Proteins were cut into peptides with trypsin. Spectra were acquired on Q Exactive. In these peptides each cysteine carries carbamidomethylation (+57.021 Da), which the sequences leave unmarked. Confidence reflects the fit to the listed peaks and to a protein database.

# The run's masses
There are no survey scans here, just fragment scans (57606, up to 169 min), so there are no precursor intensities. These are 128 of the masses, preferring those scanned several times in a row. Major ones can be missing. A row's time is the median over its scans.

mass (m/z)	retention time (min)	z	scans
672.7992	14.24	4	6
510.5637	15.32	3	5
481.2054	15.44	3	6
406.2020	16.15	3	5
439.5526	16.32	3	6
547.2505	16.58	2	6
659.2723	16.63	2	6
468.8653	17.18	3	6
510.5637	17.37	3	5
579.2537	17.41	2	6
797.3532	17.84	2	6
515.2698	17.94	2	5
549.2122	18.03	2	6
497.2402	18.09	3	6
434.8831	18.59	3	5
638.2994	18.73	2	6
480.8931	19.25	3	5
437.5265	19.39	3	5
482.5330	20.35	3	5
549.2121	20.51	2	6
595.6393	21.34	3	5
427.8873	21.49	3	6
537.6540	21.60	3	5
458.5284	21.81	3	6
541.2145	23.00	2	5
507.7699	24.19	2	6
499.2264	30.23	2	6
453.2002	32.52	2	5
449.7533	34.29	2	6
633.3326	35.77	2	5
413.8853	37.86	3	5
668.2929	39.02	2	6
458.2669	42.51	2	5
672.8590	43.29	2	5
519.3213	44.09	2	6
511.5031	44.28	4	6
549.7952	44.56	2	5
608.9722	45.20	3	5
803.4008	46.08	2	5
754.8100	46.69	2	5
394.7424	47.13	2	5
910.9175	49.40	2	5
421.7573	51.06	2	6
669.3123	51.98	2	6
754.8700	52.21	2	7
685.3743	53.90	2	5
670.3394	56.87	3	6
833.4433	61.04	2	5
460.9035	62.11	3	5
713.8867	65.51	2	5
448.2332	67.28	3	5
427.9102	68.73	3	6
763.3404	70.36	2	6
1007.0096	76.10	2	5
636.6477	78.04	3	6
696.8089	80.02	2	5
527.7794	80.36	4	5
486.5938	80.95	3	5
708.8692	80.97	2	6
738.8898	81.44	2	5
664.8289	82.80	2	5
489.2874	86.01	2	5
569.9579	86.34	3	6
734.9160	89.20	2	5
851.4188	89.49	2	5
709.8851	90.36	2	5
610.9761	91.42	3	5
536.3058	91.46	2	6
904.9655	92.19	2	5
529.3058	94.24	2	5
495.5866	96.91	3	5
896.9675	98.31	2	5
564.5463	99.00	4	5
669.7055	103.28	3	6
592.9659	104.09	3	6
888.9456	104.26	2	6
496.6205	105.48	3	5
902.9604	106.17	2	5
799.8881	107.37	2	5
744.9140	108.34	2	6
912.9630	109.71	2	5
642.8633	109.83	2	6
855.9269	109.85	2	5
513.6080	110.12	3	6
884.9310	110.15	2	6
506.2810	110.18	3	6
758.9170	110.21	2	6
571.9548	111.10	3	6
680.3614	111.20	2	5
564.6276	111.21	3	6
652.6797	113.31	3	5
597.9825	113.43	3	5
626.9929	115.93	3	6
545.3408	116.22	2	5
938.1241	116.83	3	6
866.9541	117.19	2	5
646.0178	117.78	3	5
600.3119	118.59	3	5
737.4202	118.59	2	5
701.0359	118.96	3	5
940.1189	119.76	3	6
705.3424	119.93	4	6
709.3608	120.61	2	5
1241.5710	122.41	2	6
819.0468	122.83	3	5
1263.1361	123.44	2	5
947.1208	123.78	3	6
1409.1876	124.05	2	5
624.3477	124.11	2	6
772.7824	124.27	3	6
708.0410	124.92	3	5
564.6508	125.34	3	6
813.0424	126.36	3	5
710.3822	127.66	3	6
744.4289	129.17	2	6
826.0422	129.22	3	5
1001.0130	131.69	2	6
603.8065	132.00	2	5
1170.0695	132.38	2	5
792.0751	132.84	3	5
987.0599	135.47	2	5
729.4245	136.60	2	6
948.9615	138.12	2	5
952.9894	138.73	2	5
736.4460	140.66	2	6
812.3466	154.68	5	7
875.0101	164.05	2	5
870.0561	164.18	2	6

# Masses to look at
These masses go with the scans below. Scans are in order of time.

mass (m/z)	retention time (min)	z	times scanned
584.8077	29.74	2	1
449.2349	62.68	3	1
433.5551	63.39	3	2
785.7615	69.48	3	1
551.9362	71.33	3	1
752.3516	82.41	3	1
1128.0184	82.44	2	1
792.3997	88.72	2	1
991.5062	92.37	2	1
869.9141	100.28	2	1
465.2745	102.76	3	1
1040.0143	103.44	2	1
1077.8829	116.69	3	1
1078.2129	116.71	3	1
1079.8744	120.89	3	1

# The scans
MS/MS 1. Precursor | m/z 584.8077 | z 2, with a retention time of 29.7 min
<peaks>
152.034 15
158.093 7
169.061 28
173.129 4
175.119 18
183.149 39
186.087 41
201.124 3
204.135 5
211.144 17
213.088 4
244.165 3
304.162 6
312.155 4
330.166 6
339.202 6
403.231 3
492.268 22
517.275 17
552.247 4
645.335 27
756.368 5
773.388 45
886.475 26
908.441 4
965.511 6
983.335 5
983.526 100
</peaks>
Explained peaks: y1 +R (175.119) | y2 +E (304.162) | y3 +V (403.231) | y4 +N (517.275) | y5 +Q (645.335) | y6 +Q (773.388) | y7 +L (886.475) | y8 +P (983.526) | y8^2 (492.268) | b2 +GQ (186.087) | y6-NH3 (756.368) | y8-H2O (965.511) | b2-NH3 (169.061) | a2 (158.093) | int PL-CO (183.149) | int PL (211.144) | int QPL (339.202)
Candidates, best first:
1) GQPLQQNVER, probability 0.99

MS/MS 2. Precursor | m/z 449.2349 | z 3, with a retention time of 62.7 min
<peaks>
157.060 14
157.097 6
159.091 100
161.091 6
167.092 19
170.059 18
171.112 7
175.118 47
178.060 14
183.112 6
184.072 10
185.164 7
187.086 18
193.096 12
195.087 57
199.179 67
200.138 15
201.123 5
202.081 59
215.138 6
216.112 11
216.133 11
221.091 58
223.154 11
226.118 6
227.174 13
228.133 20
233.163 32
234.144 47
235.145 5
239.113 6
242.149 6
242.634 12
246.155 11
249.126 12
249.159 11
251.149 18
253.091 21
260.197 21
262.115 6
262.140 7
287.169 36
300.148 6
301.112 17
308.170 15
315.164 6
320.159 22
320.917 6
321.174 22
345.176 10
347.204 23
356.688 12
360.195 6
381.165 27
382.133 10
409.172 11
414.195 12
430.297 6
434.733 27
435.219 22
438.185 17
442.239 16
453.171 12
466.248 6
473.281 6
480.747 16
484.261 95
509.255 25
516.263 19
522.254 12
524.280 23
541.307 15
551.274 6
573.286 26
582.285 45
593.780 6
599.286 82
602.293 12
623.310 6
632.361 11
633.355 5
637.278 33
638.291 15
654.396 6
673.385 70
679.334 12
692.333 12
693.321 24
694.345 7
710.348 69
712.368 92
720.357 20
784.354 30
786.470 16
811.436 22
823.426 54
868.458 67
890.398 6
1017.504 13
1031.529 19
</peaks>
Explained peaks: y1 +R (175.118) | y2 +A (246.155) | y3 +T (347.204) | y4 +H (484.261) | y4^2 (242.634) | y5 +D (599.286) | y5^2 (300.148) | y6 +I (712.368) | y6^2 (356.688) | y7 +V (811.436) | y8 +G (868.458) | y8^2 (434.733) | y9 +Y (1031.529) | y9^2 (516.263) | b3 +SGG (202.081) | b4 +I (315.164) | y4-H2O (466.248) | b3-H2O (184.072) | a4 (287.169) | int GGI (228.133) | int YGV (320.159)
Candidates, best first:
1) SGGIYGVIDHTAR, probability 0.99

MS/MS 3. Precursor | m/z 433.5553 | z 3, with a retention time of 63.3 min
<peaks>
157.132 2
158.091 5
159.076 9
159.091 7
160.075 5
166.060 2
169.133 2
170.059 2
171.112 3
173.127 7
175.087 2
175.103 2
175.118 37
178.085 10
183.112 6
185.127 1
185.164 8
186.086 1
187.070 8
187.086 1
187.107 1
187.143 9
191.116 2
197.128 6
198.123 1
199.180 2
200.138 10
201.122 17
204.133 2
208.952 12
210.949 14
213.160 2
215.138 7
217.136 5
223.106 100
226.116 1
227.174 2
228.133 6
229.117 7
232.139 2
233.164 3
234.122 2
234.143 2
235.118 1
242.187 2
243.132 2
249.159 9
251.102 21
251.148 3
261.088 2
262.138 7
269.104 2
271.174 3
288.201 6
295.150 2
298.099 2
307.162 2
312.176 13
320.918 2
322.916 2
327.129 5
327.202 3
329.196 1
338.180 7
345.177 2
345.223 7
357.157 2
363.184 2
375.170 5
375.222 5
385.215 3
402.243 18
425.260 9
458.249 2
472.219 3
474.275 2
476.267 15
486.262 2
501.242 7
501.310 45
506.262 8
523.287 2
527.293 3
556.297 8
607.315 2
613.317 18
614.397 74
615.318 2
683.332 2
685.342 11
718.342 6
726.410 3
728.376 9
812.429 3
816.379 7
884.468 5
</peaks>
Explained peaks: y1 +R (175.118) | y2 +G (232.139) | y3 +I (345.223) | y4 +M (476.267) | y5 +H (613.317) | y5^2 (307.162) | y6 +I (726.410) | y8 +GT (884.468) | b2 +ID (229.117) | y1-NH3 (158.091) | y4-H2O (458.249) | a2 (201.122)
Candidates, best first:
1) IDADGTIHMIGR, probability 0.99

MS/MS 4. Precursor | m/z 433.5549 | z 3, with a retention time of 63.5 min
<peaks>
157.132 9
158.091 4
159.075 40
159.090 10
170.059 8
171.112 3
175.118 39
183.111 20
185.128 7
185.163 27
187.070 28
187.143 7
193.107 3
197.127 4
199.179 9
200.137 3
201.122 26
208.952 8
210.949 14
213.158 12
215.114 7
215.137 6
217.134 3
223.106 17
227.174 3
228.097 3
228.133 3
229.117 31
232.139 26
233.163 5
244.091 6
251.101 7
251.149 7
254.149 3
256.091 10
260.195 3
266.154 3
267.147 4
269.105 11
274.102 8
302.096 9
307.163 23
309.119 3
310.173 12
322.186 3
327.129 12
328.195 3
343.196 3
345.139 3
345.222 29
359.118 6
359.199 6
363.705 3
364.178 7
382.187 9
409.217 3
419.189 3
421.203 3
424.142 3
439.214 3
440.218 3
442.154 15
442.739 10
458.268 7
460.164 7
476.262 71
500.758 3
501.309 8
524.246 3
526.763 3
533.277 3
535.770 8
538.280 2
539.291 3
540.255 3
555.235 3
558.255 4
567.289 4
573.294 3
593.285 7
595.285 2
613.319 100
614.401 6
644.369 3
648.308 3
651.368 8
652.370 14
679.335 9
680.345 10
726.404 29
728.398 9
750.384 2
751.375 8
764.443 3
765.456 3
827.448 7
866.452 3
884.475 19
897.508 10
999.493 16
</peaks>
Same precursor as scan 3 and at about the same time. Recurring here: that scan's y1, y2, y3, y4, y5, y5^2, y6 and y8.
Explained peaks: y1 +R (175.118) | y2 +G (232.139) | y3 +I (345.222) | y4 +M (476.262) | y5 +H (613.319) | y5^2 (307.163) | y6 +I (726.404) | y6^2 (363.705) | y7 +T (827.448) | y8 +G (884.475) | y8^2 (442.739) | y9 +D (999.493) | y10^2 +A (535.770) | y11^2 +D (593.285) | b2 +ID (229.117) | y1-NH3 (158.091) | y2-NH3 (215.114) | y3-NH3 (328.195) | y8-H2O (866.452) | y10-H2O^2 (526.763) | b6-H2O (555.235) | a2 (201.122) | int GT (159.075) | int IG (171.112) | int DA (187.070) | int TI-CO (187.143) | int TI-H2O (197.127) | int TI (215.137) | int ADG (244.091) | int IH (251.149) | int DGT-H2O (256.091) | int HM (269.105) | int DGT (274.102) | int DAD (302.096) | int ADGT (345.139) | int DADG (359.118) | int IHM (382.187) | int GTIH (409.217)
Candidates, best first:
1) IDADGTIHMIGR, probability 0.99

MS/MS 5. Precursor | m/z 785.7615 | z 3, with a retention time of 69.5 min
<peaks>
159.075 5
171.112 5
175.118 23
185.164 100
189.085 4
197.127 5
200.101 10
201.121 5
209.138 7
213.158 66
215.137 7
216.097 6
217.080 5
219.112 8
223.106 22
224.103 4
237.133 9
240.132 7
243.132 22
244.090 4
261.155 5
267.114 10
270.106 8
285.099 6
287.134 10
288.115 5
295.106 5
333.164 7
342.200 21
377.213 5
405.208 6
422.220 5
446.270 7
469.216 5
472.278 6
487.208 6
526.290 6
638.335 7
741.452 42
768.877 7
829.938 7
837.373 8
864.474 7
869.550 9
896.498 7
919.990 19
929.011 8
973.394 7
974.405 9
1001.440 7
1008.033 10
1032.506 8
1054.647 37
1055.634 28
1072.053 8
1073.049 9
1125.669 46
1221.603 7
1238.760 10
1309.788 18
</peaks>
Explained peaks: y1 +R (175.118) | y4 +TVA (446.270) | y7 +PVV (741.452) | y8 +K (869.550) | y11 +AGQ (1125.669) | y12 +I (1238.760) | y13 +A (1309.788) | y17^2 (864.474) | y21^2 (1072.053) | b2 +VL (213.158) | b3 +E (342.200) | y18-NH3^2 (919.990) | a2 (185.164) | int SA (159.075) | int VA (171.112) | int ES-CO (189.085) | int PV (197.127) | int AQ (200.101) | int VT (201.121) | int LE-CO (215.137) | int ES (217.080) | int LE (243.132) | int ESA-H2O (270.106) | int SAQ (287.134) | int ESA (288.115)
Candidates, best first:
1) VLESAQAEM(ox)AAIAGQKPVVTVAR, probability 0.99

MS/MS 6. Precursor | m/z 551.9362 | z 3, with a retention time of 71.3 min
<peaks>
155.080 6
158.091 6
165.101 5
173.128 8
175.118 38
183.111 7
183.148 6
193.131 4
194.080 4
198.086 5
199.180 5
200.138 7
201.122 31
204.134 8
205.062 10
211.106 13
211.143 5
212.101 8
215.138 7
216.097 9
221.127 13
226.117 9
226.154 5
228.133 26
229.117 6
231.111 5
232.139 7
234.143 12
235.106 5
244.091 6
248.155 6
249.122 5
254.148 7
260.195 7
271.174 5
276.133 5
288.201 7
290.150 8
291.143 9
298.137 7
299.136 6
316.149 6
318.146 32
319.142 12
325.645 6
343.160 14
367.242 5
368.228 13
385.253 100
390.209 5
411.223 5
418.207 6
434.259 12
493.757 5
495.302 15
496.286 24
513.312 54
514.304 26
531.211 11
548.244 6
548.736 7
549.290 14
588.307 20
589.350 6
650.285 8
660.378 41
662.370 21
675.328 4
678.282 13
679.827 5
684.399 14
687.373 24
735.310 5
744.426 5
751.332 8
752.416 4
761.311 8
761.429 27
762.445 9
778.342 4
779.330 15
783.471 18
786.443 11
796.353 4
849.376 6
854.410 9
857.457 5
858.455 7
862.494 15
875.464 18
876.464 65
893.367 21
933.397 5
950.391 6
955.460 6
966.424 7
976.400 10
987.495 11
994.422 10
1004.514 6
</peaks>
Explained peaks: y1 +R (175.118) | y2 +L (288.201) | y3 +P (385.253) | y3^2 (193.131) | y4 +Q (513.312) | y5 +F (660.378) | y6 +T (761.429) | y7 +N (875.464) | b5 (531.211) | b6 +F (678.282) | b7 +T (779.330) | b8 +N (893.367) | b9 +T (994.422) | y1-NH3 (158.091) | y2-NH3 (271.174) | y3-H2O (367.242) | y3-NH3 (368.228) | y4-H2O (495.302) | y4-NH3 (496.286) | y7-H2O (857.457) | b7-H2O (761.311) | b9-H2O (976.400) | a6 (650.285) | a7 (751.332) | a9 (966.424)
Candidates, best first:
1) GSDRDFTNTFQPLR, probability 0.99

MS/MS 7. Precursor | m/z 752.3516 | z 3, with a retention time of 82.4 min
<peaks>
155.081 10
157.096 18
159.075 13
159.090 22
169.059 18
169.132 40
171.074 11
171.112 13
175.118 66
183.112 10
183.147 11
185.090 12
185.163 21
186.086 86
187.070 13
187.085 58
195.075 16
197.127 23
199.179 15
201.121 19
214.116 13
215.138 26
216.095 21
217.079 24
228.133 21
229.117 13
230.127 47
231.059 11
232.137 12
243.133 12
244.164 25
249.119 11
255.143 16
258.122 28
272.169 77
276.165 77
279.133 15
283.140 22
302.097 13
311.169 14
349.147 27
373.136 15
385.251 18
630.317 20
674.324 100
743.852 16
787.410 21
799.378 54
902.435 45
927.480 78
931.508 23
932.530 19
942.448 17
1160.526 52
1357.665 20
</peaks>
Explained peaks: y1 +R (175.118) | y2 +P (272.169) | y3 +I (385.251) | y5 +CE (674.324) | y6 +I (787.410) | y7 +D (902.435) | y10 +NGS (1160.526) | b2 +GQ (186.086) | b3 +Y (349.147) | y2-NH3 (255.143) | b2-NH3 (169.059) | int PVN (311.169)
Candidates, best first:
1) GQYFTNTSPVNGSDICEIPR, probability 0.99

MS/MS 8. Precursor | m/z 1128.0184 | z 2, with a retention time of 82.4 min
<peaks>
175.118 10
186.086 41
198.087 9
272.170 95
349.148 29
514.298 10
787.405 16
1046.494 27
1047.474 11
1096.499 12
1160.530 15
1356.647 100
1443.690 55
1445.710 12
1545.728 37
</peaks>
The same neutral mass as scan 7, in a different charge state and at about the same time. Shared peaks include scan 7's b2, b3, y1, y2, y6 and y10.
Explained peaks: y1 +R (175.118) | y2 +P (272.170) | y4 +EI (514.298) | y6 +IC (787.405) | y9 +GSD (1046.494) | y10 +N (1160.530) | y12 +PV (1356.647) | y13 +S (1443.690) | b2 +GQ (186.086) | b3 +Y (349.148)
Candidates, best first:
1) GQYFTNTSPVNGSDICEIPR, probability 0.99

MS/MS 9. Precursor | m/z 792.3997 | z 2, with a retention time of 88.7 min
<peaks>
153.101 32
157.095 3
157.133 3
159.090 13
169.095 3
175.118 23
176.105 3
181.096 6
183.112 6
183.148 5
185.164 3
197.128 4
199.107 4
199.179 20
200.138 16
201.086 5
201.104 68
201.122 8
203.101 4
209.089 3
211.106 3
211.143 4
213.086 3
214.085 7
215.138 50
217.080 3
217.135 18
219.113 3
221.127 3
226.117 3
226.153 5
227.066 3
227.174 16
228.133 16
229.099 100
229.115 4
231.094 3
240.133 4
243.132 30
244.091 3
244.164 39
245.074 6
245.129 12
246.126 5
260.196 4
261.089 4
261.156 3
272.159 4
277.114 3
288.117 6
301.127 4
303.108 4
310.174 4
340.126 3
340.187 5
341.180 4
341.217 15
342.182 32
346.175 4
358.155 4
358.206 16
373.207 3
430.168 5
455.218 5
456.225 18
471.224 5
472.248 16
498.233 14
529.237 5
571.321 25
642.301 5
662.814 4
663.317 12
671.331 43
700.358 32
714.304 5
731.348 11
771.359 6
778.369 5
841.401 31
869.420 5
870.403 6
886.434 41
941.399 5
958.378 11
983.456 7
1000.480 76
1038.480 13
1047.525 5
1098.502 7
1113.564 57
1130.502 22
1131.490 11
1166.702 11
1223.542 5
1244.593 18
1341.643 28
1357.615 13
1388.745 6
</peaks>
Explained peaks: y2 +PK (244.164) | y3 +N (358.206) | y4 +N (472.248) | y5 +V (571.321) | y6 +E (700.358) | y7 +W (886.434) | y8 +N (1000.480) | y9 +I (1113.564) | y10 +M (1244.593) | y11 +P (1341.643) | y11^2 (671.331) | b2 +LE (243.132) | b3 +P (340.187) | b4 +M (471.224) | y2-H2O (226.153) | y3-NH3 (341.180) | y4-NH3 (455.218) | y8-NH3 (983.456) | y11-NH3^2 (662.814) | a2 (215.138) | int IN-CO (200.138) | int PM-CO (201.104) | int EV-CO (201.122) | int EV-H2O (211.106) | int MI-CO (217.135) | int IN (228.133) | int PM (229.099) | int EV (229.115) | int MI (245.129) | int NW (301.127) | int PMI (342.182) | int NWE (430.168) | int PMIN (456.225) | int NWEV (529.237) | int PMINW (642.301) | immonium W (159.090)
Candidates, best first:
1) LEPMINWEVNNPK, probability 0.99

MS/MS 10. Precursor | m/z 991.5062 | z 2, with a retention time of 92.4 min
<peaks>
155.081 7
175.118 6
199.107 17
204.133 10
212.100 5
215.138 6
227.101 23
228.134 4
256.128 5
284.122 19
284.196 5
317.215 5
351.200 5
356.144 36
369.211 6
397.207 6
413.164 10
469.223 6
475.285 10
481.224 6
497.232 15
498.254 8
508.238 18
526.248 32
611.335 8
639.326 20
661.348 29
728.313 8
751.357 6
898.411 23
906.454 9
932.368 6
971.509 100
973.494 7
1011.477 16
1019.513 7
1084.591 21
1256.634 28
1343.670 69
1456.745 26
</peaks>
Explained peaks: y2 +GK (204.133) | y3 +L (317.215) | y5 +SA (475.285) | y7 +GE (661.348) | y10 +PNV (971.509) | y11 +I (1084.591) | y13 +GD (1256.634) | y14 +S (1343.670) | y15 +I (1456.745) | y18^2 +PEE (906.454) | b4 (397.207) | b5 +E (526.248) | b6 +I (639.326) | b9 +SGD (898.411) | b10 +I (1011.477) | b5-H2O (508.238) | a4 (369.211) | a5 (498.254) | a6 (611.335) | int GP (155.081) | int PE-CO (199.107) | int PN (212.100) | int PE (227.101) | int GPE (284.122) | int PEE (356.144) | int GPEE (413.164) | int PEEI (469.223) | int PNVGE (497.232)
Candidates, best first:
1) LGPEEISGDIPNVGESALGK, probability 0.99

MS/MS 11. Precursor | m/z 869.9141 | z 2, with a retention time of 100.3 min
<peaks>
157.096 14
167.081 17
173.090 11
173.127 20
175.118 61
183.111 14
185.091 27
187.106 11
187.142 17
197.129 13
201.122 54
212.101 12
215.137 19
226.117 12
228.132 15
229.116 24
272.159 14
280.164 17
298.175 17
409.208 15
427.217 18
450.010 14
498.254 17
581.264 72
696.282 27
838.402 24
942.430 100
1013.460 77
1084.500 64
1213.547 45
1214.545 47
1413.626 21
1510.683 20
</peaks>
Explained peaks: y1 +R (175.118) | y5 (581.264) | y8 +FVD (942.430) | y9 +A (1013.460) | y10 +A (1084.500) | y11 +E (1213.547) | b2 +VE (229.116) | a2 (201.122) | a3 (298.175) | int PS-CO (157.096) | int PS-H2O (167.081) | int PS (185.091) | int EPSL (427.217) | int PSLEA (498.254) | y11+i (1214.545)
Candidates, best first:
1) VEPSLEAAFVDYGADR, probability 0.99

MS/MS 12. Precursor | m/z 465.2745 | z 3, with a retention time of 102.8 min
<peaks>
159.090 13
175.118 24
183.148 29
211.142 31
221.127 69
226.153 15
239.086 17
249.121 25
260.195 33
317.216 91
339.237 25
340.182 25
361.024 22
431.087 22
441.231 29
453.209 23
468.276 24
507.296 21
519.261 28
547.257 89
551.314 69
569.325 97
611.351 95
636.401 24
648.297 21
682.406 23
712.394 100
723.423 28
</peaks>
Explained peaks: y2 +IK (260.195) | y3 +G (317.216) | y5 +FF (611.351) | y6 +T (712.394) | b2 +KP (226.153) | b3 +L (339.237) | b4 +E (468.276) | b5 +T (569.325) | b6 +L (682.406) | b5-H2O (551.314) | int PL-CO (183.148) | int PL (211.142) | int TF-CO (221.127) | int TF (249.121) | int PLE (340.182) | int PLET (441.231) | int TFFG (453.209)
Candidates, best first:
1) KPLETLTFFGIK, probability 0.99

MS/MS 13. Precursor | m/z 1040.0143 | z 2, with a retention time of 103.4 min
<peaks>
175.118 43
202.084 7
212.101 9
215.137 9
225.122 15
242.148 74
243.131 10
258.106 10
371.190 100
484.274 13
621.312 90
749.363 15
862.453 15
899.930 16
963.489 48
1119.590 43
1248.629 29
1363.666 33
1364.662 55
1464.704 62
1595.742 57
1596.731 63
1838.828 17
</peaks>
Explained peaks: y1 +R (175.118) | y4 +PYW (621.312) | y5 +Q (749.363) | y6 +L (862.453) | y7 +T (963.489) | y9 +GV (1119.590) | y10 +E (1248.629) | y11 +D (1363.666) | y12 +T (1464.704) | y13 +M (1595.742) | b2 +LQ (242.148) | b3 +E (371.190) | b4 +I (484.274) | b2-NH3 (225.122) | int TL (215.137) | int EI (243.131) | int QE (258.106) | y11+i (1364.662)
Candidates, best first:
1) LQEIMTDEGVTLQPYWR, probability 0.99

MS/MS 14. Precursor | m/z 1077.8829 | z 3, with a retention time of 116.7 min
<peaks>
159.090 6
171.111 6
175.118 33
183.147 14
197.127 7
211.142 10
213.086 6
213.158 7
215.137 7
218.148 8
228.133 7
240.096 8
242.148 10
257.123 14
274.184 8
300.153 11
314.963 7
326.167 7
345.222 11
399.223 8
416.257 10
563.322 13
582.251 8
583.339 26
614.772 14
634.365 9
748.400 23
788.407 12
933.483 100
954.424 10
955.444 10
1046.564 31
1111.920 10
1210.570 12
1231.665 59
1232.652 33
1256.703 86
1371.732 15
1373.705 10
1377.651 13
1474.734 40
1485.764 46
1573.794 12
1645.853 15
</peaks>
Explained peaks: y1 +R (175.118) | y2 +V (274.184) | y3 +A (345.222) | y4 +A (416.257) | y5 +F (563.322) | y6 +A (634.365) | y7 +N (748.400) | y9 +NA (933.483) | y10 +I (1046.564) | y12 +PL (1256.703) | y13 +D (1371.732) | y14 +N (1485.764) | b14 (1377.651) | a3 (228.133) | int AV (171.111) | int PL-CO (183.147) | int PL (211.142) | int DP (213.086) | int LQ (242.148) | int QQ (257.123) | int DPL (326.167)
Candidates, best first:
1) APSVFM(ox)QNGGATSLQQLNDPLINANAFAAVR, probability 0.90

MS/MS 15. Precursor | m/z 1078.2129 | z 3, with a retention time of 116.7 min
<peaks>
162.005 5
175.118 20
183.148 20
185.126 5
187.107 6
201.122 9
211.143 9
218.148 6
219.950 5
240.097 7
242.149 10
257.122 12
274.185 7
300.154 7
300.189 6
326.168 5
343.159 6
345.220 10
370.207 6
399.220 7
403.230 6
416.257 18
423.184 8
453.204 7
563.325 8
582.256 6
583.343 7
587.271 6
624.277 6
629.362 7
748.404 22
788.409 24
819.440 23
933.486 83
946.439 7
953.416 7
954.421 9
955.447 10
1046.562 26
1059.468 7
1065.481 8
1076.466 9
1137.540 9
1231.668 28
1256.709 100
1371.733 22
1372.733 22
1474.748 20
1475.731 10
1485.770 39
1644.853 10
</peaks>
Explained peaks: y1 +R (175.118) | y2 +V (274.185) | y3 +A (345.220) | y4 +A (416.257) | y5 +F (563.325) | y7 +NA (748.404) | y8 +A (819.440) | y9 +N (933.486) | y10 +I (1046.562) | y12 +PL (1256.709) | y13 +D (1371.733) | y14 +N (1485.770) | b11 (1076.466) | b11-NH3 (1059.468) | int PL-CO (183.148) | int SV (187.107) | int SL (201.122) | int PL (211.143) | int LQ (242.149) | int QQ (257.122) | int DPL (326.168) | int LND (343.159) | int LQQ (370.207) | y13+i (1372.733)
Candidates, best first:
1) APSVFM(ox)QNGGATSLQQLNDPLINANAFAAVR via the M+1 peak, probability 0.85

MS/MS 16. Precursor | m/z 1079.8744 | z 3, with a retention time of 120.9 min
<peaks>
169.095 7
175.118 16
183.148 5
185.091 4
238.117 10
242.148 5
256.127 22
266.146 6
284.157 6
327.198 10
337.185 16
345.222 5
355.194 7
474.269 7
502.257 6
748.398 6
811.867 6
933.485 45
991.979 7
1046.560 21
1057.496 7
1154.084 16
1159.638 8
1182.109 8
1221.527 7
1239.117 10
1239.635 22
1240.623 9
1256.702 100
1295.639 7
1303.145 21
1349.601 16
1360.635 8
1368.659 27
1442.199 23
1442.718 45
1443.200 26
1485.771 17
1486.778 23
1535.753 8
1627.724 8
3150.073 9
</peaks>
Explained peaks: y1 +R (175.118) | y3 +AV (345.222) | y7 (748.398) | y9 +NA (933.485) | y10 +I (1046.560) | y11 +L (1159.638) | y12 +P (1256.702) | y23^2 (1182.109) | y24^2 +N (1239.117) | y25^2 +Q (1303.145) | y26^2 +M (1368.659) | y27^2 +F (1442.199) | b2 +AP (169.095) | b3 +S (256.127) | b4 +V (355.194) | b5 +F (502.257) | b3-H2O (238.117) | b4-H2O (337.185) | a4 (327.198) | a5 (474.269) | int PS (185.091) | int LQ (242.148) | int PSV-H2O (266.146) | int PSV (284.157)
Candidates, best first:
1) APSVFMQNGGATSLQQLNDPLINANAFAAVR and a sodium ion in place of a proton (+21.982 Da), position not fixed by the fragments, probability 0.40

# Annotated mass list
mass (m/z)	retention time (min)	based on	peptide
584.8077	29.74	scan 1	GQPLQQNVER
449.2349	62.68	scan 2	SGGIYGVIDHTAR
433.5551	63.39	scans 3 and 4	IDADGTIHMIGR
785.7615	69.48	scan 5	VLESAQAEM(ox)AAIAGQKPVVTVAR
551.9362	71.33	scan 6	GSDRDFTNTFQPLR
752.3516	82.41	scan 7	GQYFTNTSPVNGSDICEIPR
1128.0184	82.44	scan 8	GQYFTNTSPVNGSDICEIPR
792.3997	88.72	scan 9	LEPMINWEVNNPK
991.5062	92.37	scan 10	LGPEEISGDIPNVGESALGK
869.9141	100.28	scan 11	VEPSLEAAFVDYGADR
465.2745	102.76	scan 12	KPLETLTFFGIK
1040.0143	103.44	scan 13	LQEIMTDEGVTLQPYWR
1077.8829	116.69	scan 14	APSVFM(ox)QNGGATSLQQLNDPLINANAFAAVR
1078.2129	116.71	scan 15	APSVFM(ox)QNGGATSLQQLNDPLINANAFAAVR via the M+1 peak
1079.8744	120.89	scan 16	APSVFMQNGGATSLQQLNDPLINANAFAAVR with a sodium ion in place of a proton (+21.982 Da); the site is not settled (only a guess)